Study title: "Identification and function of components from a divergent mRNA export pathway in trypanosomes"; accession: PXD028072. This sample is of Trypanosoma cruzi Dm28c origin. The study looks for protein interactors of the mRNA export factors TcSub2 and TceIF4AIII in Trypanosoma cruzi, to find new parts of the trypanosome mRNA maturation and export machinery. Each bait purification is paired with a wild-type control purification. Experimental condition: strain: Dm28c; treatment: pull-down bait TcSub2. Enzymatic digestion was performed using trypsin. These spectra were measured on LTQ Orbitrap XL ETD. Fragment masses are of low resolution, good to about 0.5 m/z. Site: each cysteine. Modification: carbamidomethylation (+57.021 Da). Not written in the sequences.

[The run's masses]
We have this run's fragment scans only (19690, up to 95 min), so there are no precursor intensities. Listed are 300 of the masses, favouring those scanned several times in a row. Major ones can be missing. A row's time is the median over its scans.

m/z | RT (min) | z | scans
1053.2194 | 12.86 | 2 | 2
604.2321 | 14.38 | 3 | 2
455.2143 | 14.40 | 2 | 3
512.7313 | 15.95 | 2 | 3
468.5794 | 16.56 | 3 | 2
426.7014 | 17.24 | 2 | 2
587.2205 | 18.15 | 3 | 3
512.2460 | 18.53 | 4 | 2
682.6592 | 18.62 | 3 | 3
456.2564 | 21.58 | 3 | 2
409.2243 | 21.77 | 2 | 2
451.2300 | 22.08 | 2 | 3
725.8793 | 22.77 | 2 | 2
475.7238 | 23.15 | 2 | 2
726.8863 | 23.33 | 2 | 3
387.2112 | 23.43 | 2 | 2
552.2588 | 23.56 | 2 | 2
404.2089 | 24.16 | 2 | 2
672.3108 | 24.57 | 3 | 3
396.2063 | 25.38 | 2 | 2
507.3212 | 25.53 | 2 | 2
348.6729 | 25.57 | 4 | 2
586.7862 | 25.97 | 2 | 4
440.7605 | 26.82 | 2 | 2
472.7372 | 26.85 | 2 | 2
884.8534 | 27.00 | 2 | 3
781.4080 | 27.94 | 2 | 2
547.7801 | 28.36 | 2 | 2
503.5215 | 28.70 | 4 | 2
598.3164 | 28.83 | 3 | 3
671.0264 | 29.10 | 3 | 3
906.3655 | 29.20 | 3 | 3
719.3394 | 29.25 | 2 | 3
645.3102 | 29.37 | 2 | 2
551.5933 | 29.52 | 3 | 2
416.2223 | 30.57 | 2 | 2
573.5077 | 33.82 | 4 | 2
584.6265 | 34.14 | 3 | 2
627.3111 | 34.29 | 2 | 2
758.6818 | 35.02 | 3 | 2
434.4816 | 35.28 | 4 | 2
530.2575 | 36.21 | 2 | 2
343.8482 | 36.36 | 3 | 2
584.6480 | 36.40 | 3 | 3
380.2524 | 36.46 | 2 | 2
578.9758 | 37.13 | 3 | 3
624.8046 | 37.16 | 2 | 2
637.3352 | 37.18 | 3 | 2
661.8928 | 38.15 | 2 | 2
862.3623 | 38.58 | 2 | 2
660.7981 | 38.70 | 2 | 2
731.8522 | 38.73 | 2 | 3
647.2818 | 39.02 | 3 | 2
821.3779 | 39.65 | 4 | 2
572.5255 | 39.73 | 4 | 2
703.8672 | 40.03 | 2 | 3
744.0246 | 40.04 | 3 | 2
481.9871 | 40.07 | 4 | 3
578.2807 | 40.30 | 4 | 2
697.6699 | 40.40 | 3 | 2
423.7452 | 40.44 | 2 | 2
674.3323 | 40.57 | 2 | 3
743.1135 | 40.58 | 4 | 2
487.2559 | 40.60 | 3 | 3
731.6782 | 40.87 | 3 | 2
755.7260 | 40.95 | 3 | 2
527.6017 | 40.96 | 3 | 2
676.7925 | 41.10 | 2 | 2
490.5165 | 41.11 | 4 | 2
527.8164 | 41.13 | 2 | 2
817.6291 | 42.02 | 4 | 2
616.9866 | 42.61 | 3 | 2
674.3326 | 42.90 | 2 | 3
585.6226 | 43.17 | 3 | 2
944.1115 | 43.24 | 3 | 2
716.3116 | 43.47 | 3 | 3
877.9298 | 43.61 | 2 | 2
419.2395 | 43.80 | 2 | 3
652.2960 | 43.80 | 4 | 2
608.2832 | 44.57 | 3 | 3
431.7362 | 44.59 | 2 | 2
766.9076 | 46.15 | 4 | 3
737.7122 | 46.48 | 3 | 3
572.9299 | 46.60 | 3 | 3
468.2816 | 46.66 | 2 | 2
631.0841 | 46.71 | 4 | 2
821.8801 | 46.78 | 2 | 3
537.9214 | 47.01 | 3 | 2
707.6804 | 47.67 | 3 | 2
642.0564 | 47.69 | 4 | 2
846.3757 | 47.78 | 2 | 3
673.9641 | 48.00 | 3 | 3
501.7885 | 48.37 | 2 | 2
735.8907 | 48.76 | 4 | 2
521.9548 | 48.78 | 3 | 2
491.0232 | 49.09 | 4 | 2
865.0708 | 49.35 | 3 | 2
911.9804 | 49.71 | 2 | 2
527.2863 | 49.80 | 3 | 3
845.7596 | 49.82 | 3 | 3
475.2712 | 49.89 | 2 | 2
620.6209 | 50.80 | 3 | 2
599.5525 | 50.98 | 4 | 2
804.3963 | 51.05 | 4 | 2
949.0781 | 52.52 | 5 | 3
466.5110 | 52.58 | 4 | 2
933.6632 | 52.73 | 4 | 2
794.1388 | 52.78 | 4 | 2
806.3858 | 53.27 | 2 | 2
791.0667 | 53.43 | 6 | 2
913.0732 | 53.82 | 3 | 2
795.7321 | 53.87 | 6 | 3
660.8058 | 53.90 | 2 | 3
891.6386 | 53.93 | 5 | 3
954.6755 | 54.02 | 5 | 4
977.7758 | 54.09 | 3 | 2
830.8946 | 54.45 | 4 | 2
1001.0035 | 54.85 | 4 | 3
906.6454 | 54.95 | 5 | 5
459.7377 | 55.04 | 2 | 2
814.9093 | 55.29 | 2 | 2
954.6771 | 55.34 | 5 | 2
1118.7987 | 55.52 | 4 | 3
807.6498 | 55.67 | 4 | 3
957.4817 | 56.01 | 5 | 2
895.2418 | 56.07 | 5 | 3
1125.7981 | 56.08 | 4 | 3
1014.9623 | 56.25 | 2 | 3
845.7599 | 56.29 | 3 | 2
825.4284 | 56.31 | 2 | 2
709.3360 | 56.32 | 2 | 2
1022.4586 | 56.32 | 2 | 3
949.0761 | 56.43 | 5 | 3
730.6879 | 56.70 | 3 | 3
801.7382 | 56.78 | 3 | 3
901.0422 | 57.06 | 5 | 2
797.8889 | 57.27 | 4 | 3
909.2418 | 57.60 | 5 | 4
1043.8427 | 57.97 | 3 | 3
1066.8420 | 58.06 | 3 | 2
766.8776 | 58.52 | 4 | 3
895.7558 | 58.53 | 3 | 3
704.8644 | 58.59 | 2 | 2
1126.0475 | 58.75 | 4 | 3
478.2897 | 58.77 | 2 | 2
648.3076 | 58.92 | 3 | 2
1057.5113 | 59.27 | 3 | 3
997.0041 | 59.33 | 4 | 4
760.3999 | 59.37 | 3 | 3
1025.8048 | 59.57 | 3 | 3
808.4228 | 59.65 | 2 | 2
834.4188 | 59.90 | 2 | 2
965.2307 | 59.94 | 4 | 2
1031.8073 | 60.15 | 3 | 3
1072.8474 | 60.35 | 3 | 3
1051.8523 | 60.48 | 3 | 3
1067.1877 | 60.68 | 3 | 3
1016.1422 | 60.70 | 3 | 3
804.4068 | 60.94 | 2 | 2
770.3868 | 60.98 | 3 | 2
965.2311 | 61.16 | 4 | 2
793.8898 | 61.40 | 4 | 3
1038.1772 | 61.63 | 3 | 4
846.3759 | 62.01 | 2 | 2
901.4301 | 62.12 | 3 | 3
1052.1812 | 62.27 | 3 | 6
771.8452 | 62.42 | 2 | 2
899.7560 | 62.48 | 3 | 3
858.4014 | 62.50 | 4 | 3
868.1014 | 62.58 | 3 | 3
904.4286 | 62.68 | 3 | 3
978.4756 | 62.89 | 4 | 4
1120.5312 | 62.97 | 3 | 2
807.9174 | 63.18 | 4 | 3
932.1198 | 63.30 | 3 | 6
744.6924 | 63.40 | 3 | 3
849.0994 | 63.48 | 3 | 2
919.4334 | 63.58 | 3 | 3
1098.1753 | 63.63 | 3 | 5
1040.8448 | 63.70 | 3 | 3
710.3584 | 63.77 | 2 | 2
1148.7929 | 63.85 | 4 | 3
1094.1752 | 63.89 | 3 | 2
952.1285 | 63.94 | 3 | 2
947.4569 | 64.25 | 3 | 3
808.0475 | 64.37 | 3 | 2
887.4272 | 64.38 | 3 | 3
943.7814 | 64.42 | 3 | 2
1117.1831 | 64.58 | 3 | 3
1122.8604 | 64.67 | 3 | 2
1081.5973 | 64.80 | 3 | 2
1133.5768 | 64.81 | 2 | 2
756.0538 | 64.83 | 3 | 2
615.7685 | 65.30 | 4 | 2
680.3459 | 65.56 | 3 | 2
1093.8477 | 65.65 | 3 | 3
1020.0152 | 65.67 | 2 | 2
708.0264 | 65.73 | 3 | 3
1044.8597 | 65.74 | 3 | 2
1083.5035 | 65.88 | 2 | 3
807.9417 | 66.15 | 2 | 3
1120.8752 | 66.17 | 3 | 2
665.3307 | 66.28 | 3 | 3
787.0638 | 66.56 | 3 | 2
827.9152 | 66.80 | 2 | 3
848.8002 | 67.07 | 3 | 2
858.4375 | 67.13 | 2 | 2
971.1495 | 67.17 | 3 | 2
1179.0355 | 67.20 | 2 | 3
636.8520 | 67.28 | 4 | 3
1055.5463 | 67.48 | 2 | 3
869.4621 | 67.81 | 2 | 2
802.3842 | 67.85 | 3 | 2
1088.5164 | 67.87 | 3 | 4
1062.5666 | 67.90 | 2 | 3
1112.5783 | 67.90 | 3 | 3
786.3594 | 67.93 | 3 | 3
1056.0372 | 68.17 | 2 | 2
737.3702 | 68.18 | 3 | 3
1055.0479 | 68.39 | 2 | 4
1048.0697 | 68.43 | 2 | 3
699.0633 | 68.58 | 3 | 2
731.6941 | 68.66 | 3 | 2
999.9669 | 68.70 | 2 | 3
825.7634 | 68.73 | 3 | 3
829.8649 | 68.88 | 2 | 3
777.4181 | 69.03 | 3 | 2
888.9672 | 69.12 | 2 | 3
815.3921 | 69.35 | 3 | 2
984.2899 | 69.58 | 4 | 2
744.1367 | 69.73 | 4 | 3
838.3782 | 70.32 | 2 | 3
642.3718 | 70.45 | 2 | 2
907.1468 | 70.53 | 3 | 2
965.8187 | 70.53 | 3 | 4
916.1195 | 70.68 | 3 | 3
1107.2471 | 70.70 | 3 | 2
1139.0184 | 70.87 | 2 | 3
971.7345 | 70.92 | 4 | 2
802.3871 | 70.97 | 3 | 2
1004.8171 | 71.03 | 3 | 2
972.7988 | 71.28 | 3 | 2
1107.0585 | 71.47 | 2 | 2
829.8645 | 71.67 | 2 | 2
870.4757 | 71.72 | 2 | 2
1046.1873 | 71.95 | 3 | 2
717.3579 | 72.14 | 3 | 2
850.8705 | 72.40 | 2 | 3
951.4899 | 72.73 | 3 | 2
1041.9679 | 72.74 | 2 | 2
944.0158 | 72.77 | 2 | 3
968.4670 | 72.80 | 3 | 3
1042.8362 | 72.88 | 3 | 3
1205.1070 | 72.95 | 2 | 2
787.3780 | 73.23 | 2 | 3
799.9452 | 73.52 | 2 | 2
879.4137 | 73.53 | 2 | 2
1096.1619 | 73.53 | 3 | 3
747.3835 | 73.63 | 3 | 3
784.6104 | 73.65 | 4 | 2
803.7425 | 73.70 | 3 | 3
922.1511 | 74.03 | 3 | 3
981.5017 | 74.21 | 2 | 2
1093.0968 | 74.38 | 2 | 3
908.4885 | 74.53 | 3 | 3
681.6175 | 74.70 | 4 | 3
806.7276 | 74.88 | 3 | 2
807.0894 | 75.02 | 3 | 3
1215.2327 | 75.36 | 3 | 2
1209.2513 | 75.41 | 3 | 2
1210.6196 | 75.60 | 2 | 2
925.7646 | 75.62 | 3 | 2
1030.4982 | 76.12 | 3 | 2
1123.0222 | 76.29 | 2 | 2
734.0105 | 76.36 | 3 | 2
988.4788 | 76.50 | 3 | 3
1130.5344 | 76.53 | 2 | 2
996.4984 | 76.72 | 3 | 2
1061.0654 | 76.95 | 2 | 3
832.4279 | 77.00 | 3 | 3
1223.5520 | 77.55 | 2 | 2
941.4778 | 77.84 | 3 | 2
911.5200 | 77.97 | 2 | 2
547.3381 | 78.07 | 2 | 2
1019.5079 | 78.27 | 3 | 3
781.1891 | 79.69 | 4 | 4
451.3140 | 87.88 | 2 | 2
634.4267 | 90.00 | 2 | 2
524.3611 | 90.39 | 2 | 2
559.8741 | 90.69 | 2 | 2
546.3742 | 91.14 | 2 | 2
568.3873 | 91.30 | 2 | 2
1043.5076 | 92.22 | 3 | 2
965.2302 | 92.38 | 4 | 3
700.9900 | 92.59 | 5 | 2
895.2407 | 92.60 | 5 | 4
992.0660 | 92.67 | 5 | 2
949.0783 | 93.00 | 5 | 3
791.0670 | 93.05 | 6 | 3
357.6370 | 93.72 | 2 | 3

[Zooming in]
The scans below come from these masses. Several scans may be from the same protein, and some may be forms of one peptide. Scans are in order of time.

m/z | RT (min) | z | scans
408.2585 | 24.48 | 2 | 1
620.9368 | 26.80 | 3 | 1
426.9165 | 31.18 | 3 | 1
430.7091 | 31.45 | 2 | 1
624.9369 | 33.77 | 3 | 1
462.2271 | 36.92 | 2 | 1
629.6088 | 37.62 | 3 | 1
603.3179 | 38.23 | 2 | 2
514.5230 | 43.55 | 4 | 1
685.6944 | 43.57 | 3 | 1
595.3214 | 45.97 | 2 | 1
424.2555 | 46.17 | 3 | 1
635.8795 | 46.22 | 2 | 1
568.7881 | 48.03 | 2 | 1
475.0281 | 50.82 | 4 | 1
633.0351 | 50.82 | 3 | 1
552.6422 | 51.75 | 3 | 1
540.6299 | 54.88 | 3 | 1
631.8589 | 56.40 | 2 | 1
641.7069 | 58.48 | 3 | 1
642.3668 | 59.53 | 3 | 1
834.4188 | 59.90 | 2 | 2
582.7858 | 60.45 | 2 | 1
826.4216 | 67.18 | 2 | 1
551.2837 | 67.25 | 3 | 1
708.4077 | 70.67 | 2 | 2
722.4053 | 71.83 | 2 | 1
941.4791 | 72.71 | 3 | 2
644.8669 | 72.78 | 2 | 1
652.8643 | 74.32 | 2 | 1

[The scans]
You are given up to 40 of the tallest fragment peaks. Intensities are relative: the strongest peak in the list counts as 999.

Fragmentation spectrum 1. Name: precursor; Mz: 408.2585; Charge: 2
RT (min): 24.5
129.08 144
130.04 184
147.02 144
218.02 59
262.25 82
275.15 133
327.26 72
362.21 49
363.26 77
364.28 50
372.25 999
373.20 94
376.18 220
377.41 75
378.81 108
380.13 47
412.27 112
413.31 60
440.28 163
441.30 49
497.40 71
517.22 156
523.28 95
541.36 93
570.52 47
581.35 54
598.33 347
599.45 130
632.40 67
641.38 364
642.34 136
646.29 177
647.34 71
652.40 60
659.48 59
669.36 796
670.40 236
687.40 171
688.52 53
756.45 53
Assignment: RGLITGAK
Estimated confidence: 99%
Alternatives: none in contention
From: RNA helicase (TCDM_07268, V5BEY7)
Annotated peaks:
m/z 669.36: b7
m/z 641.38: a7 or y7-H2O
m/z 598.33: b6
m/z 670.40: b7 13C
m/z 376.18: y4
m/z 130.04: y1-NH3
m/z 440.28: b4
m/z 129.08: a1 or y1-H2O
m/z 147.02: y1
m/z 275.15: y3
m/z 599.45: b6 13C
m/z 412.27: a4
m/z 523.28: b5-H2O
m/z 541.36: b5
m/z 327.26: b3
m/z 652.40: b7-NH3
m/z 659.48: y7
m/z 218.02: y2
m/z 581.35: b6-NH3
m/z 441.30: b4 13C

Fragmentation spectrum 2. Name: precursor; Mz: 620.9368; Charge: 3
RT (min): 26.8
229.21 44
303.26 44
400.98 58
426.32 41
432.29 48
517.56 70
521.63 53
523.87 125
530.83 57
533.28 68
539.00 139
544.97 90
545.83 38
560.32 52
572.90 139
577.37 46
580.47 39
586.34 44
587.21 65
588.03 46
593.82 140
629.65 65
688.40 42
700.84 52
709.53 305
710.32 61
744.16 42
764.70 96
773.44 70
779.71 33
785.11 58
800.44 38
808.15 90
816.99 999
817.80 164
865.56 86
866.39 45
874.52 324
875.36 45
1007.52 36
Assignment: LDSQCLHGDM[Oxidation]QQEQR
Estimated confidence: 99%
Alternatives: none in contention
From: RNA helicase (TCDM_07268, V5BEY7)
Annotated peaks:
m/z 816.99: y13^2+
m/z 874.52: y14^2+
m/z 709.53: y11^2+
m/z 539.00: y13-H2O^3+
m/z 572.90: y9^2+
m/z 764.70: y12-H2O^2+ or y12-NH3^2+
m/z 808.15: y13-H2O^2+ or y13-NH3^2+
m/z 544.97: y13^3+
m/z 865.56: y14-H2O^2+
m/z 773.44: y12^2+
m/z 560.32: y4
m/z 432.29: y3
m/z 303.26: y2
m/z 229.21: b2
m/z 688.40: y5
m/z 1007.52: y8

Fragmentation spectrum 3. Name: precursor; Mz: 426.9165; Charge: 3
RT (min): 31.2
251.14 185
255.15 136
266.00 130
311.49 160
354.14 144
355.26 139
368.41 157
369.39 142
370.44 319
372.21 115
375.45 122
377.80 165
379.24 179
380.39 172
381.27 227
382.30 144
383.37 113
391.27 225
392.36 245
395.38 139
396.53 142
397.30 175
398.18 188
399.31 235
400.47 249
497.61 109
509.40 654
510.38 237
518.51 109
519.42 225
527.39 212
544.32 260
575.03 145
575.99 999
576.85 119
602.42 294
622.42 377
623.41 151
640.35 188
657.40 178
Assignment: KGVCVLLHQPK
Estimated confidence: 99%
Alternatives: none in contention
From: RNA helicase (TCDM_07268, V5BEY7)
Annotated peaks:
m/z 575.99: y10^2+
m/z 509.40: y4
m/z 622.42: y5
m/z 544.32: b5
m/z 510.38: y4 13C
m/z 657.40: b6
m/z 368.41: y6^2+
m/z 623.41: y5 13C
m/z 372.21: y3
m/z 518.51: b9^2+

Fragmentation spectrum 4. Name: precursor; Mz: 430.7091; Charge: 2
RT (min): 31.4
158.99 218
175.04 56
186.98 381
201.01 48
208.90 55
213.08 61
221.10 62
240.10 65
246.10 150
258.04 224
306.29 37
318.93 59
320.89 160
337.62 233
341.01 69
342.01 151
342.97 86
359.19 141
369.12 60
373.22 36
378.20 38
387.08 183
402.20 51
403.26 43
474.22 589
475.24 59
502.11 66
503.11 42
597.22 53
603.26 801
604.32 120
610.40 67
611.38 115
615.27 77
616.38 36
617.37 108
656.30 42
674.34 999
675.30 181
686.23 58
Assignment: DAAEDLAR
Estimated confidence: 99%
Alternatives: none in contention
From: RNA helicase (TCDM_07268, V5BEY7)
Annotated peaks:
m/z 674.34: y6
m/z 603.26: y5
m/z 474.22: y4
m/z 186.98: b2
m/z 337.62: y6^2+
m/z 258.04: b3
m/z 158.99: a2
m/z 387.08: b4
m/z 675.30: y6 13C
m/z 246.10: y2
m/z 359.19: y3
m/z 604.32: y5 13C
m/z 615.27: b6
m/z 502.11: b5
m/z 240.10: b3-H2O
m/z 369.12: b4-H2O
m/z 475.24: y4 13C
m/z 686.23: b7
m/z 175.04: y1
m/z 597.22: b6-H2O
m/z 656.30: y6-H2O
m/z 373.22: y7^2+
m/z 616.38: b6 13C

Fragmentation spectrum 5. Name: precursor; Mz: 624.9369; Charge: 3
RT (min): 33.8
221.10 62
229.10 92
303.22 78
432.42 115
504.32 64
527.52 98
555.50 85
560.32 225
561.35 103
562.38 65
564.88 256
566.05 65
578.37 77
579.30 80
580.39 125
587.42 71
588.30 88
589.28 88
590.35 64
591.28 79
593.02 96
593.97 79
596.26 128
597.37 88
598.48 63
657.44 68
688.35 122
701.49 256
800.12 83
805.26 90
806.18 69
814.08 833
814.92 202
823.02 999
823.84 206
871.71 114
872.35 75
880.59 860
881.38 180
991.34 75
Against scan 2, this peptide measures about 12.00 Da heavier. Recurring here: scan 2's b2, y2, y3, y4 and y5. Shifted by that mass, divided by the ion's charge: that scan's y13^2+ to 823.02, y14^2+ to 880.59.
Assignment: LDS[Formyl]QCLHGDMQQEQR
Estimated confidence: 85%
Alternatives: none in contention
From: RNA helicase (TCDM_07268, V5BEY7)
Annotated peaks:
m/z 823.02: y13^2+
m/z 880.59: y14^2+
m/z 814.08: y13-H2O^2+
m/z 564.88: y9^2+
m/z 701.49: y11^2+
m/z 560.32: y4
m/z 688.35: y5
m/z 432.42: y3
m/z 561.35: y4 13C
m/z 229.10: b2
m/z 303.22: y2
m/z 991.34: y8
m/z 587.42: y14^3+
m/z 657.44: b11^2+

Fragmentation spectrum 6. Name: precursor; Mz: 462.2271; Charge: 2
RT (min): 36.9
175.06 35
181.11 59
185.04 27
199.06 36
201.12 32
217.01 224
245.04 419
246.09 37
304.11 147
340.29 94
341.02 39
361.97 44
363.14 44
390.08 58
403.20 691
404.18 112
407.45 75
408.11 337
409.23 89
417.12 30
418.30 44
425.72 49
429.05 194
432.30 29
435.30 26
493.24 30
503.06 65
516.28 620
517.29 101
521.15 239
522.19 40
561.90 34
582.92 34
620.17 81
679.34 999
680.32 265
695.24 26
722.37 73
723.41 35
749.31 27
Assignment: DEYIVER
Estimated confidence: 99%
Alternatives: none in contention
From: RNA helicase (TCDM_07268, V5BEY7)
Annotated peaks:
m/z 679.34: y5
m/z 403.20: y3
m/z 516.28: y4
m/z 245.04: b2
m/z 408.11: b3
m/z 680.32: y5 13C
m/z 521.15: b4
m/z 217.01: a2
m/z 304.11: y2
m/z 404.18: y3 13C
m/z 517.29: y4 13C
m/z 340.29: y5^2+
m/z 409.23: b3 13C
m/z 620.17: b5
m/z 390.08: b3-H2O
m/z 522.19: b4 13C
m/z 175.06: y1
m/z 493.24: a4
m/z 749.31: b6

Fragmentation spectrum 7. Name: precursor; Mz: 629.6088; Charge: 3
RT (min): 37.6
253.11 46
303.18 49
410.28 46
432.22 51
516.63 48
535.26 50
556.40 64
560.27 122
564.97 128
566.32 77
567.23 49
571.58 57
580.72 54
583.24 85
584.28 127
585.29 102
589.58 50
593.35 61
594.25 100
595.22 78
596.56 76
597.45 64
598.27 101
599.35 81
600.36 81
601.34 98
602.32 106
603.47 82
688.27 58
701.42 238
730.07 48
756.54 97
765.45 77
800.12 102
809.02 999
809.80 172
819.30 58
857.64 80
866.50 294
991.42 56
Against scan 5, this peptide measures about 14.02 Da heavier. The peaks in common include that scan's y2, y3, y4, y5, y8, y9^2+ and y11^2+.
Assignment: [Acetyl]-LDSQCLHGDMQQEQR
Estimated confidence: 85%
Alternatives: none in contention
From: RNA helicase (TCDM_07268, V5BEY7)
Annotated peaks:
m/z 809.02: y13^2+
m/z 866.50: y14^2+
m/z 701.42: y11^2+
m/z 564.97: y9^2+
m/z 560.27: y4
m/z 800.12: y13-H2O^2+
m/z 756.54: y12-H2O^2+
m/z 600.36: b10^2+
m/z 765.45: y12^2+
m/z 688.27: y5
m/z 819.30: y6
m/z 991.42: y8
m/z 432.22: y3
m/z 303.18: y2
m/z 410.28: y6^2+
m/z 253.11: b2-H2O

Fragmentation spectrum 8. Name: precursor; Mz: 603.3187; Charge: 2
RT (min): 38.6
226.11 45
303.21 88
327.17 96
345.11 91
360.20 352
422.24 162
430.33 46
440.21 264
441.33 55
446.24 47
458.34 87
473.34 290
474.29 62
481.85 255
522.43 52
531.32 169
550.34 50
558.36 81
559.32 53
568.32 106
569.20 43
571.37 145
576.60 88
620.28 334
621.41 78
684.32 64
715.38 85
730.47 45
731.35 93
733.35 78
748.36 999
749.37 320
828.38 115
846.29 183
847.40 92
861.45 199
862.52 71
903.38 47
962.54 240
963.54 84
Assignment: GSVTIQM[Oxidation]LGQR
Estimated confidence: 99%
Alternatives: none in contention
From: RNA helicase (TCDM_07268, V5BEY7)
Annotated peaks:
m/z 748.36: y6
m/z 360.20: y3
m/z 620.28: y5
m/z 749.37: y6 13C
m/z 473.34: y4
m/z 440.21: b5-H2O
m/z 481.85: y8^2+
m/z 962.54: y8
m/z 861.45: y7
m/z 846.29: b8
m/z 531.32: y9^2+
m/z 828.38: b8-H2O
m/z 568.32: b6-H2O
m/z 327.17: b4-H2O
m/z 731.35: y6-NH3
m/z 847.40: b8 13C
m/z 345.11: b4
m/z 303.21: y2
m/z 458.34: b5
m/z 715.38: b7-H2O
m/z 963.54: y8 13C
m/z 558.36: a6
m/z 733.35: b7
m/z 621.41: y5 13C
m/z 862.52: y7 13C
m/z 474.29: y4 13C
m/z 441.33: b5-H2O 13C
m/z 522.43: y9-H2O^2+
m/z 903.38: b9
m/z 430.33: a5
m/z 226.11: b3-H2O

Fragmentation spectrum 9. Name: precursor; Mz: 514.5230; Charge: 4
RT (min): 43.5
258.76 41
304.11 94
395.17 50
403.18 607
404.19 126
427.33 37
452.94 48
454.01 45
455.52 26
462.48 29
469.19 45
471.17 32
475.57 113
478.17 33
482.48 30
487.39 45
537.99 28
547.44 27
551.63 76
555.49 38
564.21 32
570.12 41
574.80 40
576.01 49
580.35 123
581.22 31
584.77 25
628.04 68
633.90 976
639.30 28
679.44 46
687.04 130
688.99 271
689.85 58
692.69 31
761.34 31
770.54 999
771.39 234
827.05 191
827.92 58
Against scan 6, the neutral mass is about 1131.62 Da heavier. Shared peaks include scan 6's y2, y3 and y5.
Assignment: GVCVLLHQPKDEYIVER
Estimated confidence: 99%
Alternatives: none in contention
From: RNA helicase (TCDM_07268, V5BEY7)
Annotated peaks:
m/z 770.54: b13^2+
m/z 633.90: y15^3+
m/z 403.18: y3
m/z 688.99: b12^2+
m/z 827.05: b14^2+
m/z 404.19: y3 13C
m/z 580.35: y14^3+
m/z 304.11: y2
m/z 679.44: y5

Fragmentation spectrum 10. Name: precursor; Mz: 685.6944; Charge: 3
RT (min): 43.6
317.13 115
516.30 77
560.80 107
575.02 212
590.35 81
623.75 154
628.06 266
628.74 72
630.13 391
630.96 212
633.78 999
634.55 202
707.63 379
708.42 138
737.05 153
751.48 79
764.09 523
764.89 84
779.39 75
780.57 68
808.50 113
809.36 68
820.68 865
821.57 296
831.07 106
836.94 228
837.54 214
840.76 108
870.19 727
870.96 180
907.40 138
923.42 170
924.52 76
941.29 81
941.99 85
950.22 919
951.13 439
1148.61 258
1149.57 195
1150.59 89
Assignment: GVCVLLHQPKDEYIVER
Estimated confidence: 99%
Alternatives: none in contention
From: RNA helicase (TCDM_07268, V5BEY7)
Annotated peaks:
m/z 633.78: y15^3+
m/z 950.22: y15^2+
m/z 820.68: y13^2+
m/z 870.19: y14^2+
m/z 764.09: y12^2+
m/z 707.63: y11^2+
m/z 1148.61: y9
m/z 575.02: y9^2+
m/z 1149.57: y9 13C
m/z 923.42: y7
m/z 907.40: b8
m/z 317.13: b3
m/z 808.50: y6
m/z 941.29: b16^2+ or y15-H2O^2+
m/z 751.48: a7
m/z 516.30: y4
m/z 924.52: y7 13C
m/z 779.39: b7
m/z 809.36: y6 13C

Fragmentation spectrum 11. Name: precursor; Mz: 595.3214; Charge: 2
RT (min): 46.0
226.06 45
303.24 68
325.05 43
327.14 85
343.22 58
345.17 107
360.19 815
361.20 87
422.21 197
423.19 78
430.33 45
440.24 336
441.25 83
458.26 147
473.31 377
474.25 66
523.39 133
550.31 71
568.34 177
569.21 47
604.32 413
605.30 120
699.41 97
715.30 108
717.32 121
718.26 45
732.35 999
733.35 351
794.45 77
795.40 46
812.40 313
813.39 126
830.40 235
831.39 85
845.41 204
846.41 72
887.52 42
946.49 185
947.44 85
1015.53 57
Relative to scan 8, this peptide measures about 15.99 Da lighter. Shared peaks include that scan's b4, b5, y2, y3 and y4. Moved by the same mass: scan 8's b7 to 717.32, b8 to 830.40, b9 to 887.52, y5 to 604.32, y6 to 732.35.
Assignment: GSVTIQMLGQR
Estimated confidence: 99%
Alternatives: none in contention
From: RNA helicase (TCDM_07268, V5BEY7)
Annotated peaks:
m/z 732.35: y6
m/z 360.19: y3
m/z 604.32: y5
m/z 473.31: y4
m/z 733.35: y6 13C
m/z 440.24: b5-H2O
m/z 812.40: b8-H2O
m/z 830.40: b8
m/z 845.41: y7
m/z 946.49: y8
m/z 568.34: b6-H2O
m/z 458.26: b5
m/z 523.39: y9^2+
m/z 717.32: b7
m/z 605.30: y5 13C
m/z 715.30: y6-NH3
m/z 345.17: b4
m/z 699.41: b7-H2O
m/z 361.20: y3 13C
m/z 947.44: y8 13C
m/z 831.39: b8 13C
m/z 327.14: b4-H2O
m/z 441.25: b5-H2O 13C
m/z 846.41: y7 13C
m/z 303.24: y2
m/z 474.25: y4 13C
m/z 343.22: y3-NH3
m/z 1015.53: b10
m/z 226.06: b3-H2O
m/z 718.26: b7 13C
m/z 430.33: a5
m/z 887.52: b9

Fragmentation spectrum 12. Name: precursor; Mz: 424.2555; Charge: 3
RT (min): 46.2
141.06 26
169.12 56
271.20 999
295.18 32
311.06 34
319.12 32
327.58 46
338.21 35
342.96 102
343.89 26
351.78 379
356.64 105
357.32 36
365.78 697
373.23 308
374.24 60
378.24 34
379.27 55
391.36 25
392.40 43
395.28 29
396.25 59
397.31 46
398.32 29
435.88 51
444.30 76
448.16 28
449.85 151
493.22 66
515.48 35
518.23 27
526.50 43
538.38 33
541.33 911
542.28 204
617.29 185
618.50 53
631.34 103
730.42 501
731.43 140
Assignment: IKFEVLPAPTR
Estimated confidence: 99%
Alternatives: none in contention
From: RNA helicase (TCDM_07268, V5BEY7)
Annotated peaks:
m/z 271.20: y5^2+
m/z 541.33: y5
m/z 365.78: b6^2+
m/z 730.42: b6
m/z 373.23: y3
m/z 542.28: y5 13C
m/z 617.29: b5
m/z 449.85: b8^2+
m/z 731.43: b6 13C
m/z 356.64: b6-H2O^2+
m/z 444.30: y4
m/z 374.24: y3 13C
m/z 515.48: y9^2+
m/z 518.23: b4

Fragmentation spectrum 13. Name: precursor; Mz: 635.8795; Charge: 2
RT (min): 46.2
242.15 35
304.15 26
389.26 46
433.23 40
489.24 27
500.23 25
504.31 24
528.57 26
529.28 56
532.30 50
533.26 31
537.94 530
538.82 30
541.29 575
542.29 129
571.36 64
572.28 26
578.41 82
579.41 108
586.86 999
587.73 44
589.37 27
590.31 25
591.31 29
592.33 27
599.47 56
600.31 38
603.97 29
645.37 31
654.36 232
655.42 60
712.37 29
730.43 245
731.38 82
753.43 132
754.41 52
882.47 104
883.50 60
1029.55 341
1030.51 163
Assignment: IKFEVLPAPTR
Estimated confidence: 99%
Alternatives: none in contention
From: RNA helicase (TCDM_07268, V5BEY7)
Annotated peaks:
m/z 541.29: y5
m/z 1029.55: y9
m/z 730.43: b6
m/z 654.36: y6
m/z 1030.51: y9 13C
m/z 753.43: y7
m/z 542.29: y5 13C
m/z 579.41: y10^2+
m/z 882.47: y8
m/z 731.38: b6 13C
m/z 655.42: y6 13C
m/z 883.50: y8 13C
m/z 599.47: b5-H2O
m/z 754.41: y7 13C
m/z 389.26: b3
m/z 242.15: b2
m/z 712.37: b6-H2O
m/z 589.37: a5
m/z 500.23: b4-H2O

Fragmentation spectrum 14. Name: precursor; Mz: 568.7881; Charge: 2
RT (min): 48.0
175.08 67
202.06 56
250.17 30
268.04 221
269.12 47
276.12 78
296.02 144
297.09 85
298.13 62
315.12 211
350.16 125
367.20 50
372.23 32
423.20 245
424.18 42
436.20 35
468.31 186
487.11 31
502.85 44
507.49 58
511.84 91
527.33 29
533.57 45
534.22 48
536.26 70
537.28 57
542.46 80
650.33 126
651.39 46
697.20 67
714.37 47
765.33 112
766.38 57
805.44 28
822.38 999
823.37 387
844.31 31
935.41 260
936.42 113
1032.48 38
Assignment: NSLGDNLFTR
Estimated confidence: 99%
Alternatives: none in contention
From: RNA helicase (TCDM_07268, V5BEY7)
Annotated peaks:
m/z 822.38: y7
m/z 823.37: y7 13C
m/z 935.41: y8
m/z 423.20: y3
m/z 315.12: b3
m/z 468.31: y8^2+
m/z 650.33: y5
m/z 936.42: y8 13C
m/z 765.33: y6
m/z 511.84: y9^2+
m/z 276.12: y2
m/z 536.26: y4
m/z 175.08: y1
m/z 697.20: b7-NH3
m/z 766.38: y6 13C
m/z 202.06: b2
m/z 714.37: b7
m/z 651.39: y5 13C
m/z 424.18: y3 13C
m/z 372.23: b4
m/z 844.31: b8-NH3
m/z 487.11: b5

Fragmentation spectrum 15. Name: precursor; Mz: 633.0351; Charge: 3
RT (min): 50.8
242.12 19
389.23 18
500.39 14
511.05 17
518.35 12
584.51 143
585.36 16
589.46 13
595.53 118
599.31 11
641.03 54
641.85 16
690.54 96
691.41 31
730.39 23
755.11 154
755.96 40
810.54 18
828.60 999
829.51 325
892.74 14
Compared with scan 12, the neutral mass is about 626.34 Da heavier. Shared peaks include that scan's b6. Shifted by that mass, divided by the ion's charge: that scan's y5^2+ to 584.51 (y10^2+ here), y9^2+ to 828.60 (y14^2+ here).
Assignment: IKFEVLPAPTRDEILR
Estimated confidence: 90%
Alternatives: none in contention
From: RNA helicase (TCDM_07268, V5BEY7)
Annotated peaks:
m/z 828.60: y14^2+
m/z 755.11: y13^2+
m/z 584.51: y10^2+
m/z 595.53: y15^3+
m/z 690.54: y12^2+
m/z 641.03: y11^2+
m/z 730.39: b6

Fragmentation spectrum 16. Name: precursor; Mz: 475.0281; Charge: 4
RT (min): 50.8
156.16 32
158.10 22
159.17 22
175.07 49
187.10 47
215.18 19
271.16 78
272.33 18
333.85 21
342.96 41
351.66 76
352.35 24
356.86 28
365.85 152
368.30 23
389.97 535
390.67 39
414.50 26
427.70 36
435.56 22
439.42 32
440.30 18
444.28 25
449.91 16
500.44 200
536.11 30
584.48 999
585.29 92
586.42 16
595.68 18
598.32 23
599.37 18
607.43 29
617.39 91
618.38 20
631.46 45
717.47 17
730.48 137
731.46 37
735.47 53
Compared with scan 12, this peptide measures about 626.34 Da heavier. Recurring here: that scan's b5, b6 and b6^2+. Moved by the same mass, divided by the ion's charge: scan 12's y5^2+ to 584.48 (y10^2+ here).
Assignment: IKFEVLPAPTRDEILR
Estimated confidence: 90%
Alternatives: none in contention
From: RNA helicase (TCDM_07268, V5BEY7)
Annotated peaks:
m/z 584.48: y10^2+
m/z 389.97: y10^3+
m/z 500.44: y8^2+
m/z 365.85: b6^2+
m/z 730.48: b6
m/z 617.39: b5
m/z 271.16: y2-NH3
m/z 175.07: y1
m/z 731.46: b6 13C
m/z 536.11: y9^2+
m/z 158.10: y1-NH3
m/z 618.38: b5 13C

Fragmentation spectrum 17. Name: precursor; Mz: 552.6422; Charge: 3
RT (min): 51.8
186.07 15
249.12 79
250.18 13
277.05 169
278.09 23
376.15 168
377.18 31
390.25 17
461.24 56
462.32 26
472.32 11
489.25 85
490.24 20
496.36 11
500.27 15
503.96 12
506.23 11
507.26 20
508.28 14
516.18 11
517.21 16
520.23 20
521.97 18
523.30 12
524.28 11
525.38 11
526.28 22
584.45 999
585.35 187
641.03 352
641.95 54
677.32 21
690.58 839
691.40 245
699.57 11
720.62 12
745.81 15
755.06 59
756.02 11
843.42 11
Against scan 16, the neutral mass is about 241.18 Da lighter. Recurring here: scan 16's y10^2+. Shifted by that mass: that scan's b5 to 376.15 (b3 here), b6 to 489.25 (b4 here).
Assignment: FEVLPAPTRDEILR
Estimated confidence: 90%
Alternatives: none in contention
From: RNA helicase (TCDM_07268, V5BEY7)
Annotated peaks:
m/z 584.45: y10^2+
m/z 690.58: y12^2+
m/z 641.03: y11^2+
m/z 277.05: b2
m/z 376.15: b3
m/z 489.25: b4
m/z 249.12: a2
m/z 755.06: y13^2+
m/z 461.24: a4
m/z 377.18: b3 13C
m/z 490.24: b4 13C

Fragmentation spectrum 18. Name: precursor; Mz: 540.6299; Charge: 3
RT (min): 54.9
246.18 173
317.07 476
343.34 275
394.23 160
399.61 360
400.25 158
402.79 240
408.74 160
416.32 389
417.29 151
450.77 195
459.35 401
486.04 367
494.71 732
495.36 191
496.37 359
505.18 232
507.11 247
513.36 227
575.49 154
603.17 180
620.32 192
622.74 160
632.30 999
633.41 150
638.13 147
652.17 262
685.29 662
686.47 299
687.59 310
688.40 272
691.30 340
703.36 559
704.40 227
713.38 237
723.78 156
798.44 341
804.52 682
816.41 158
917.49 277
Assignment: DNKFSVLIATDVAAR
Estimated confidence: 99%
Alternatives: none in contention
From: RNA helicase (TCDM_07268, V5BEY7)
Annotated peaks:
m/z 632.30: y6
m/z 494.71: b9^2+
m/z 804.52: b7
m/z 703.36: y7
m/z 317.07: y3
m/z 459.35: b8^2+
m/z 416.32: y4
m/z 691.30: b6
m/z 917.49: b8
m/z 343.34: y7-H2O^2+
m/z 402.79: b7^2+
m/z 505.18: b4
m/z 704.40: y7 13C
m/z 603.17: b11^2+
m/z 246.18: y2
m/z 408.74: y8^2+
m/z 816.41: y8
m/z 723.78: b14^2+
m/z 417.29: y4 13C
m/z 633.41: y6 13C

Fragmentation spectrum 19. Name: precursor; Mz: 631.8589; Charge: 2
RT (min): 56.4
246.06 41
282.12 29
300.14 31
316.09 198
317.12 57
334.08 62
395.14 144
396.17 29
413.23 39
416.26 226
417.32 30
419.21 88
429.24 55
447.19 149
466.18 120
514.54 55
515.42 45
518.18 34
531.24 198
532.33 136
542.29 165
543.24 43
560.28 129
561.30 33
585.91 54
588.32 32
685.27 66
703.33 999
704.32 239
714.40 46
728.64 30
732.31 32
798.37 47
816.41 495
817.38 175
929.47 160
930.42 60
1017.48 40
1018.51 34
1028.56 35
Compared with scan 18, the neutral mass is about 357.16 Da lighter. Shared peaks include that scan's y2, y4, y7 and y8. Moved by the same mass: scan 18's b6 to 334.08 (b3 here), b7 to 447.19 (b4 here), b8 to 560.28 (b5 here).
Assignment: FSVLIATDVAAR
Estimated confidence: 98%
Alternatives: none in contention
From: RNA helicase (TCDM_07268, V5BEY7)
Annotated peaks:
m/z 703.33: y7
m/z 816.41: y8
m/z 704.32: y7 13C
m/z 416.26: y4
m/z 531.24: y5
m/z 316.09: b3-H2O
m/z 817.38: y8 13C
m/z 542.29: b5-H2O
m/z 929.47: y9
m/z 447.19: b4
m/z 560.28: b5
m/z 419.21: a4
m/z 685.27: y7-H2O
m/z 334.08: b3
m/z 930.42: y9 13C
m/z 429.24: b4-H2O
m/z 798.37: y8-H2O
m/z 714.40: b7-H2O
m/z 246.06: y2
m/z 1017.48: b10
m/z 1028.56: y10
m/z 561.30: b5 13C
m/z 732.31: b7
m/z 300.14: y3-NH3
m/z 417.32: y4 13C

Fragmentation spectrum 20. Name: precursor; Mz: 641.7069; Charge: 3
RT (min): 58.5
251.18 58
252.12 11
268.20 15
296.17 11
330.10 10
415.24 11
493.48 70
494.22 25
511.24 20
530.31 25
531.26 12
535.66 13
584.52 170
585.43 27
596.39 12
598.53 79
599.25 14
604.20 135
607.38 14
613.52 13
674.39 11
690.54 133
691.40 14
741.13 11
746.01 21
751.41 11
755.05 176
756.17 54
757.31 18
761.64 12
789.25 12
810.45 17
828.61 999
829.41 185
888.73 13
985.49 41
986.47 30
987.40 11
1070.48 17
Against scan 15, the neutral mass is about 26.02 Da heavier. The peaks in common include scan 15's y10^2+, y12^2+, y13^2+ and y14^2+.
Assignment: [Delta:H(2)C(2)]-IKFEVLPAPTRDEILR
Estimated confidence: 85%
Alternatives: none in contention
From: RNA helicase (TCDM_07268, V5BEY7)
Annotated peaks:
m/z 828.61: y14^2+
m/z 755.05: y13^2+
m/z 584.52: y10^2+
m/z 690.54: y12^2+
m/z 251.18: b2-NH3
m/z 530.31: y4
m/z 746.01: y13-H2O^2+
m/z 511.24: b9^2+

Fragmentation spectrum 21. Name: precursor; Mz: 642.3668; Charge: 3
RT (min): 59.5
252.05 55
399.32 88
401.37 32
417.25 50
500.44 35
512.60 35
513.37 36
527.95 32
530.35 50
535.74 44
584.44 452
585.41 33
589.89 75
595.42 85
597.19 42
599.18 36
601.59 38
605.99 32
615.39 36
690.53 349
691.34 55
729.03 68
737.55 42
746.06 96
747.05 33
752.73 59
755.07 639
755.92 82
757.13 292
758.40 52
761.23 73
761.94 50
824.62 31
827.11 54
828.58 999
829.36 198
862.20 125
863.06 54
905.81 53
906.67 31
Relative to scan 15, the neutral mass is about 28.00 Da heavier. The peaks in common include that scan's y10^2+, y12^2+, y13^2+, y14^2+ and y15^3+. Shifted by that mass: scan 15's b6 to 758.40.
Assignment: [Formyl]-IKFEVLPAPTRDEILR
Estimated confidence: 80%
Alternatives: IK[Formyl]FEVLPAPTRDEILR (confidence 10%)
The doubt is over which residue is modified.
From: RNA helicase (TCDM_07268, V5BEY7)
Annotated peaks (top candidate):
m/z 828.58: y14^2+
m/z 755.07: y13^2+
m/z 584.44: y10^2+
m/z 690.53: y12^2+
m/z 746.06: y13-H2O^2+
m/z 399.32: b3-H2O
m/z 595.42: y15^3+
m/z 758.40: b6
m/z 530.35: y4
m/z 417.25: b3
m/z 535.74: y9^2+
m/z 513.37: y4-NH3
m/z 500.44: y8^2+

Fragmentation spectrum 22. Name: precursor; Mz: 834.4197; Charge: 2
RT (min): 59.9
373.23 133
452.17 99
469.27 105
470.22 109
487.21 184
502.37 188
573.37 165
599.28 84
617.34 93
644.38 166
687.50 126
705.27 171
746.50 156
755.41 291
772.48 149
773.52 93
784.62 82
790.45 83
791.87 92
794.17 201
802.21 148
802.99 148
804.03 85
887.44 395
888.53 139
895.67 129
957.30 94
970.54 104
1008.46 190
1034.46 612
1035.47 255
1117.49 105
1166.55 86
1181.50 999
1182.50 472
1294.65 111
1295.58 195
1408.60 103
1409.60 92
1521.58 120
Assignment: SATNLFM[Oxidation]DQAAELLK
Estimated confidence: 99%
Alternatives: none in contention
From: RNA helicase (TCDM_07268, V5BEY7)
Annotated peaks:
m/z 1181.50: y10
m/z 1034.46: y9
m/z 1182.50: y10 13C
m/z 887.44: y8
m/z 755.41: y7-NH3 or y13^2+
m/z 1035.47: y9 13C
m/z 1295.58: b12
m/z 502.37: y4
m/z 487.21: b5
m/z 644.38: y6
m/z 573.37: y5
m/z 746.50: y13-H2O^2+
m/z 772.48: y7
m/z 888.53: y8 13C
m/z 373.23: y3
m/z 1521.58: b14
m/z 1294.65: y11
m/z 470.22: b5-NH3
m/z 469.27: b5-H2O
m/z 1408.60: b13 or y12
m/z 617.34: b6-NH3
m/z 773.52: y7 13C
m/z 1166.55: b11

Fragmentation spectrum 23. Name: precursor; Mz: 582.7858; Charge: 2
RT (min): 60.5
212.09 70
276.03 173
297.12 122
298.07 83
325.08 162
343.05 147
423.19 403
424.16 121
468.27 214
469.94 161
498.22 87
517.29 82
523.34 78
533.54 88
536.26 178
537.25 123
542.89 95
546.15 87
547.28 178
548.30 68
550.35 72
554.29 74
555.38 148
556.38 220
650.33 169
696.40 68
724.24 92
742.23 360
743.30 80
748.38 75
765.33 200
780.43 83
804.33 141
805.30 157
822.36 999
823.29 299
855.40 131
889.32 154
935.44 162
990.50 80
Against scan 14, this peptide measures about 28.00 Da heavier. Recurring here: scan 14's y2, y3, y4, y5, y6, y7, y8 and y8^2+. Moved by the same mass: that scan's b3 to 343.05, b7 to 742.23.
Assignment: [Formyl]-NSLGDNLFTR
Estimated confidence: 80%
Alternatives: NS[Formyl]LGDNLFTR (confidence 10%)
The doubt is over which residue is modified.
From: RNA helicase (TCDM_07268, V5BEY7)
Annotated peaks (top candidate):
m/z 822.36: y7
m/z 423.19: y3
m/z 742.23: b7
m/z 823.29: y7 13C
m/z 468.27: y8^2+
m/z 765.33: y6
m/z 536.26: y4
m/z 276.03: y2
m/z 650.33: y5
m/z 935.44: y8
m/z 325.08: b3-H2O
m/z 805.30: y7-NH3
m/z 889.32: b8
m/z 343.05: b3
m/z 804.33: y7-H2O
m/z 424.16: y3 13C
m/z 724.24: b7-H2O
m/z 498.22: b5-NH3
m/z 743.30: b7 13C
m/z 990.50: b9
m/z 748.38: y6-NH3
m/z 212.09: b2-H2O

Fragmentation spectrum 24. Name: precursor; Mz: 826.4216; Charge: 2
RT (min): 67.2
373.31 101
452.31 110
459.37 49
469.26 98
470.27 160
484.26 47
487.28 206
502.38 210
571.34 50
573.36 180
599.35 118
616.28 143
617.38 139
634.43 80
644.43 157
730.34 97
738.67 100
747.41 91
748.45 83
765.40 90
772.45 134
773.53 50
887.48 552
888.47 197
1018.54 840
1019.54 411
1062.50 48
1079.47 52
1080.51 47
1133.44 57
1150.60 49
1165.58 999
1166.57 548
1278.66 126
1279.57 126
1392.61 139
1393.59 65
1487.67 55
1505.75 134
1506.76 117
Compared with scan 22, this peptide measures about 16.00 Da lighter. Recurring here: that scan's b5, y3, y4, y5, y6, y7 and y8. Moved by the same mass: that scan's b11 to 1150.60, b12 to 1279.57, b14 to 1505.75, y9 to 1018.54, y10 to 1165.58.
Assignment: SATNLFMDQAAELLK
Estimated confidence: 99%
Alternatives: none in contention
From: RNA helicase (TCDM_07268, V5BEY7)
Annotated peaks:
m/z 1165.58: y10
m/z 1018.54: y9
m/z 887.48: y8
m/z 1166.57: y10 13C
m/z 1019.54: y9 13C
m/z 502.38: y4
m/z 487.28: b5
m/z 888.47: y8 13C
m/z 573.36: y5
m/z 470.27: b5-NH3
m/z 644.43: y6
m/z 616.28: b6-H2O
m/z 1392.61: b13
m/z 772.45: y7
m/z 1505.75: b14
m/z 1279.57: b12
m/z 1278.66: y11
m/z 1506.76: b14 13C
m/z 373.31: y3
m/z 469.26: b5-H2O
m/z 747.41: y13^2+ or b7-H2O
m/z 765.40: b7
m/z 634.43: b6
m/z 1393.59: b13 13C
m/z 1133.44: b11-NH3
m/z 1487.67: b14-H2O
m/z 1079.47: b10
m/z 773.53: y7 13C
m/z 459.37: a5
m/z 1150.60: b11
m/z 1062.50: b10-NH3
m/z 484.26: y4-H2O

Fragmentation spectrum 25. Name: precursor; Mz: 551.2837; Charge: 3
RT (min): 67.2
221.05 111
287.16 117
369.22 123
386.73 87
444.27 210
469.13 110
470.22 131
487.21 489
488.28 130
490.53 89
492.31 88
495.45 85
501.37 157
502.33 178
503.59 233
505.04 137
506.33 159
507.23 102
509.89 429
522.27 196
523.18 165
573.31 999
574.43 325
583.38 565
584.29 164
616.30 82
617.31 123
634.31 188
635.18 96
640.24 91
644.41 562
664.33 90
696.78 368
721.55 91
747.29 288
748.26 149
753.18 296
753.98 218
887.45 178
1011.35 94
The same neutral mass as scan 24, at another charge and at about the same time. Recurring here: that scan's b5, b6, y4, y5, y6 and y8.
Assignment: SATNLFMDQAAELLK
Estimated confidence: 99%
Alternatives: none in contention
From: RNA helicase (TCDM_07268, V5BEY7)
Annotated peaks:
m/z 573.31: y5
m/z 583.38: y10^2+
m/z 644.41: y6
m/z 487.21: b5
m/z 509.89: y9^2+
m/z 696.78: b13^2+ or y12^2+
m/z 574.43: y5 13C
m/z 747.29: y13^2+ or b7-H2O
m/z 444.27: y8^2+
m/z 634.31: b6
m/z 502.33: y4
m/z 887.45: y8
m/z 505.04: b9^2+
m/z 470.22: b5-NH3
m/z 488.28: b5 13C
m/z 617.31: b6-NH3
m/z 287.16: y5^2+
m/z 469.13: b5-H2O
m/z 635.18: b6 13C
m/z 640.24: b12^2+ or y11^2+
m/z 386.73: y7^2+
m/z 616.30: b6-H2O

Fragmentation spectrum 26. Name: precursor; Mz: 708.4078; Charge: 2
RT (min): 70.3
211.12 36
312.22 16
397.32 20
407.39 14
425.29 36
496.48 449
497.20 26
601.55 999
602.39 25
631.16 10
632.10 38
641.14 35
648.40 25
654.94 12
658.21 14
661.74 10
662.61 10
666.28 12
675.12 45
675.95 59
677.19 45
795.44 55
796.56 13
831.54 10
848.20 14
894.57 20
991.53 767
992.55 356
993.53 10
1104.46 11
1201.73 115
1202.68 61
Assignment: TLPIPVFCSILR
Estimated confidence: 99%
Alternatives: none in contention
From: RNA helicase (TCDM_07268, V5BEY7)
Annotated peaks:
m/z 601.55: y10^2+
m/z 991.53: y8
m/z 496.48: y8^2+
m/z 992.55: y8 13C
m/z 1201.73: y10
m/z 1202.68: y10 13C
m/z 795.44: y6
m/z 425.29: b4
m/z 648.40: y5
m/z 312.22: b3
m/z 796.56: y6 13C

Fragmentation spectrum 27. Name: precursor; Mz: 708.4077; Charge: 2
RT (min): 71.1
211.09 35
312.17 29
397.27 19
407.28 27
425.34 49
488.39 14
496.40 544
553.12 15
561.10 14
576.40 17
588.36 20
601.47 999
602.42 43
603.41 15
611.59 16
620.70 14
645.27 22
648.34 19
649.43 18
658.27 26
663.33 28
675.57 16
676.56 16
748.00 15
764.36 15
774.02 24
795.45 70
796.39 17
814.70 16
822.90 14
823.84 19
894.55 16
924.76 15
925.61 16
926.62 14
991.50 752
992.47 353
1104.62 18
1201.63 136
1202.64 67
The same precursor as scan 26. Recurring here: scan 26's b3, b4, y5, y6, y8, y8^2+, y10 and y10^2+.
Assignment: TLPIPVFCSILR
Estimated confidence: 99%
Alternatives: none in contention
From: RNA helicase (TCDM_07268, V5BEY7)
Annotated peaks:
m/z 601.47: y10^2+
m/z 991.50: y8
m/z 496.40: y8^2+
m/z 992.47: y8 13C
m/z 1201.63: y10
m/z 795.45: y6
m/z 1202.64: y10 13C
m/z 425.34: b4
m/z 312.17: b3
m/z 407.28: b4-H2O
m/z 648.34: y5
m/z 796.39: y6 13C

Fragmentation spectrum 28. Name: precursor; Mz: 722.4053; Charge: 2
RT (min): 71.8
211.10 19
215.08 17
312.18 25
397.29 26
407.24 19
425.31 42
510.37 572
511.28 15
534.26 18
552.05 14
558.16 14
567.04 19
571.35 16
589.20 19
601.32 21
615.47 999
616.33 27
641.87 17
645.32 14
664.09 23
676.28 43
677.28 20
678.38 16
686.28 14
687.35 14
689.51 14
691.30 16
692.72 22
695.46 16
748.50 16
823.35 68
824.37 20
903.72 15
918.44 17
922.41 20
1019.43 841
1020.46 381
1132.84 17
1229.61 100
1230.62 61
Against scan 26, the neutral mass is about 28.00 Da heavier. The peaks in common include that scan's b3 and b4. Moved by the same mass, divided by the ion's charge: scan 26's y5 to 676.28, y6 to 823.35, y8 to 1019.43, y8^2+ to 510.37, y10 to 1229.61.
Assignment: TLPIPVFCS[Formyl]ILR
Estimated confidence: 85%
Alternatives: none in contention
From: RNA helicase (TCDM_07268, V5BEY7)
Annotated peaks:
m/z 615.47: y10^2+
m/z 1019.43: y8
m/z 510.37: y8^2+
m/z 1020.46: y8 13C
m/z 1229.61: y10
m/z 823.35: y6
m/z 1230.62: y10 13C
m/z 676.28: y5
m/z 425.31: b4
m/z 397.29: a4
m/z 312.18: b3
m/z 677.28: y5 13C
m/z 824.37: y6 13C

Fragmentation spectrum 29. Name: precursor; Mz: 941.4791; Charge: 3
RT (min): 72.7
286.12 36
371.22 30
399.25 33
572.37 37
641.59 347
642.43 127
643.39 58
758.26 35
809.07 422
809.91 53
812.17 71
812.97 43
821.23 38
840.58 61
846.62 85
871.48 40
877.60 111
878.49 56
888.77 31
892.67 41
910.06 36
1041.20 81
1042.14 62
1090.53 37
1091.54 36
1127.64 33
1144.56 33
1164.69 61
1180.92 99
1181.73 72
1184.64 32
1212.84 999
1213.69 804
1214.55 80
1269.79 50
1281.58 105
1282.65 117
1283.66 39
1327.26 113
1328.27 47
Assignment: GLDLPM[Oxidation]VDLVIQCAPPTDIDAFIHR
Estimated confidence: 90%
Alternatives: none in contention
From: RNA helicase (TCDM_07268, V5BEY7)
Annotated peaks:
m/z 1212.84: y21^2+
m/z 809.07: y21^3+
m/z 641.59: y11^2+
m/z 1282.65: a12
m/z 877.60: y15^2+
m/z 1281.58: y11
m/z 846.62: y22^3+
m/z 1041.20: y18^2+
m/z 871.48: y7
m/z 821.23: y14^2+
m/z 572.37: y4
m/z 910.06: b17-H2O^2+
m/z 286.12: b3
m/z 758.26: y6
m/z 399.25: b4
m/z 1184.64: y10

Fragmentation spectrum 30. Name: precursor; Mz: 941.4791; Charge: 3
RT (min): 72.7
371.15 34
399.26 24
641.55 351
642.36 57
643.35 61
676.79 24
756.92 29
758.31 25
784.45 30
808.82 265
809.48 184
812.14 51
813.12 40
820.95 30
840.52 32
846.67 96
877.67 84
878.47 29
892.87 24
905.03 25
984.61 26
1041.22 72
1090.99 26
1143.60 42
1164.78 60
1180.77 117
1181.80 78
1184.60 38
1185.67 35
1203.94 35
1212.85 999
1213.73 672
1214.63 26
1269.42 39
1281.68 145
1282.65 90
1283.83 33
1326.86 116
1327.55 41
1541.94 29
The same precursor as scan 29 and at about the same time. Shared peaks include that scan's y11, y11^2+, y14^2+, y15^2+, y18^2+, y21^2+, y21^3+ and y22^3+.
Assignment: GLDLPM[Oxidation]VDLVIQCAPPTDIDAFIHR
Estimated confidence: 99%
Alternatives: none in contention
From: RNA helicase (TCDM_07268, V5BEY7)
Annotated peaks:
m/z 1212.85: y21^2+
m/z 641.55: y11^2+
m/z 808.82: y21^3+
m/z 1281.68: y11
m/z 1326.86: y23^2+
m/z 846.67: y22^3+
m/z 1282.65: y11 13C
m/z 877.67: y15^2+
m/z 1041.22: y18^2+
m/z 1269.42: y22^2+
m/z 1184.60: y10
m/z 1185.67: y10 13C
m/z 820.95: y14^2+
m/z 1541.94: b14
m/z 756.92: y13^2+
m/z 758.31: y6
m/z 399.26: b4
m/z 676.79: y12^2+

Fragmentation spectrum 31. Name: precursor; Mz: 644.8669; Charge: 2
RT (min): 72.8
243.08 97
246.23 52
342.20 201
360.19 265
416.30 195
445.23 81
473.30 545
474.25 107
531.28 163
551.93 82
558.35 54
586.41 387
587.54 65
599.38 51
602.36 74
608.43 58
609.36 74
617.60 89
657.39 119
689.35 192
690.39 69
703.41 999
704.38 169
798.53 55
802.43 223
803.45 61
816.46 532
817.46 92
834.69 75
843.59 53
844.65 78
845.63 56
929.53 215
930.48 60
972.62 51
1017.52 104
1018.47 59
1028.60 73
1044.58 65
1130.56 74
Compared with scan 19, this peptide measures about 26.02 Da heavier. The peaks in common include that scan's y2, y4, y5, y7, y8, y9 and y10. Moved by the same mass: that scan's b3 to 360.19, b4 to 473.30, b5 to 586.41.
Assignment: [Delta:H(2)C(2)]-FSVLIATDVAAR
Estimated confidence: 90%
Alternatives: none in contention
From: RNA helicase (TCDM_07268, V5BEY7)
Annotated peaks:
m/z 703.41: y7
m/z 473.30: b4
m/z 816.46: y8
m/z 586.41: b5
m/z 360.19: b3
m/z 929.53: y9
m/z 342.20: b3-H2O
m/z 416.30: y4
m/z 704.38: y7 13C
m/z 531.28: y5
m/z 657.39: b6
m/z 474.25: b4 13C
m/z 243.08: b2-H2O
m/z 817.46: y8 13C
m/z 445.23: a4
m/z 1028.60: y10
m/z 587.54: b5 13C
m/z 930.48: y9 13C
m/z 798.53: y8-H2O
m/z 246.23: y2
m/z 972.62: b9

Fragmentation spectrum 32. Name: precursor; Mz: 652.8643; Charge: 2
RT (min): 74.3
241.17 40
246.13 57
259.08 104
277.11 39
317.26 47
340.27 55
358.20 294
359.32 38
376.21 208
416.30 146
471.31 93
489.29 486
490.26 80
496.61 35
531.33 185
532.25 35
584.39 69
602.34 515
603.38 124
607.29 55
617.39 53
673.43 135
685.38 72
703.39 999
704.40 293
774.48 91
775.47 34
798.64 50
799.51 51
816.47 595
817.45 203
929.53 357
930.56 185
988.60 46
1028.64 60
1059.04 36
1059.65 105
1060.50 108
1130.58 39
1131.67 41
Against scan 19, this peptide measures about 42.01 Da heavier. Recurring here: that scan's y2, y4, y5, y7, y8, y9 and y10. Shifted by that mass: scan 19's b3 to 376.21, b4 to 489.29, b5 to 602.34, b7 to 774.48, b10 to 1059.65.
Assignment: [Acetyl]-FSVLIATDVAAR
Estimated confidence: 85%
Alternatives: none in contention
From: RNA helicase (TCDM_07268, V5BEY7)
Annotated peaks:
m/z 703.39: y7
m/z 816.47: y8
m/z 602.34: b5
m/z 489.29: b4
m/z 929.53: y9
m/z 358.20: b3-H2O
m/z 704.40: y7 13C
m/z 376.21: b3
m/z 817.45: y8 13C
m/z 531.33: y5
m/z 930.56: y9 13C
m/z 416.30: y4
m/z 673.43: b6
m/z 603.38: b5 13C
m/z 1059.65: b10
m/z 259.08: b2-H2O
m/z 471.31: b4-H2O
m/z 774.48: b7
m/z 490.26: b4 13C
m/z 685.38: y7-H2O
m/z 584.39: b5-H2O
m/z 1028.64: y10
m/z 246.13: y2
m/z 799.51: y8-NH3
m/z 317.26: y3
m/z 988.60: b9
m/z 277.11: b2
m/z 1130.58: b11
m/z 359.32: b3-H2O 13C
m/z 532.25: y5 13C
m/z 775.47: b7 13C

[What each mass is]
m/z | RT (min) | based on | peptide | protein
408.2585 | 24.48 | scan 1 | RGLITGAK | RNA helicase (V5BEY7)
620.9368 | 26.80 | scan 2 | LDSQCLHGDM[Oxidation]QQEQR | RNA helicase (V5BEY7)
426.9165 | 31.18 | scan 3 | KGVCVLLHQPK | RNA helicase (V5BEY7)
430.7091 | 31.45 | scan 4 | DAAEDLAR | RNA helicase (V5BEY7)
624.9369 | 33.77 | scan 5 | LDS[Formyl]QCLHGDMQQEQR | RNA helicase (V5BEY7)
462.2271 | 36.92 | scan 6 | DEYIVER | RNA helicase (V5BEY7)
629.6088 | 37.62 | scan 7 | [Acetyl]-LDSQCLHGDMQQEQR | RNA helicase (V5BEY7)
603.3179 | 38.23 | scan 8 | GSVTIQM[Oxidation]LGQR | RNA helicase (V5BEY7)
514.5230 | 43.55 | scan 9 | GVCVLLHQPKDEYIVER | RNA helicase (V5BEY7)
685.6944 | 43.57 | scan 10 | GVCVLLHQPKDEYIVER | RNA helicase (V5BEY7)
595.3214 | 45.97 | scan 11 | GSVTIQMLGQR | RNA helicase (V5BEY7)
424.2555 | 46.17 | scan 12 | IKFEVLPAPTR | RNA helicase (V5BEY7)
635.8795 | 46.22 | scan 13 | IKFEVLPAPTR | RNA helicase (V5BEY7)
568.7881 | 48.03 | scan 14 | NSLGDNLFTR | RNA helicase (V5BEY7)
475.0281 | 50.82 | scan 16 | IKFEVLPAPTRDEILR | RNA helicase (V5BEY7)
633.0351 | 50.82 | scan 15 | IKFEVLPAPTRDEILR | RNA helicase (V5BEY7)
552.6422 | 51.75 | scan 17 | FEVLPAPTRDEILR | RNA helicase (V5BEY7)
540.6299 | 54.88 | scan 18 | DNKFSVLIATDVAAR | RNA helicase (V5BEY7)
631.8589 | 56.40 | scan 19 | FSVLIATDVAAR | RNA helicase (V5BEY7)
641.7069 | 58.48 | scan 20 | [Delta:H(2)C(2)]-IKFEVLPAPTRDEILR | RNA helicase (V5BEY7)
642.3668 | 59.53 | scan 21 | [Formyl]-IKFEVLPAPTRDEILR (site uncertain) | RNA helicase (V5BEY7)
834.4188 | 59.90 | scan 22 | SATNLFM[Oxidation]DQAAELLK | RNA helicase (V5BEY7)
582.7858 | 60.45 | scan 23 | [Formyl]-NSLGDNLFTR (site uncertain) | RNA helicase (V5BEY7)
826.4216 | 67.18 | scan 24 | SATNLFMDQAAELLK | RNA helicase (V5BEY7)
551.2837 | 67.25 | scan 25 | SATNLFMDQAAELLK | RNA helicase (V5BEY7)
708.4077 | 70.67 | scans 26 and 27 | TLPIPVFCSILR | RNA helicase (V5BEY7)
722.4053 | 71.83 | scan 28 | TLPIPVFCS[Formyl]ILR | RNA helicase (V5BEY7)
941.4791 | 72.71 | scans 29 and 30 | GLDLPM[Oxidation]VDLVIQCAPPTDIDAFIHR | RNA helicase (V5BEY7)
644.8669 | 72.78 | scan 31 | [Delta:H(2)C(2)]-FSVLIATDVAAR | RNA helicase (V5BEY7)
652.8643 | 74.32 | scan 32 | [Acetyl]-FSVLIATDVAAR | RNA helicase (V5BEY7)

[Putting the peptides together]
- Scans 1, 2, 3, 4, 5, 6, 7, 8, 9, 10, 11, 12, 13, 14, 15, 16, 17, 18, 19, 20, 21, 22, 23, 24, 25, 26, 27, 28, 29, 30, 31 and 32: 16 peptides of RNA helicase (TCDM_07268, V5BEY7). These scans cover residues 330-344, 353-392, 402-419, 426-441, 446-453, 457-471 and 496-536 of its 616 residues.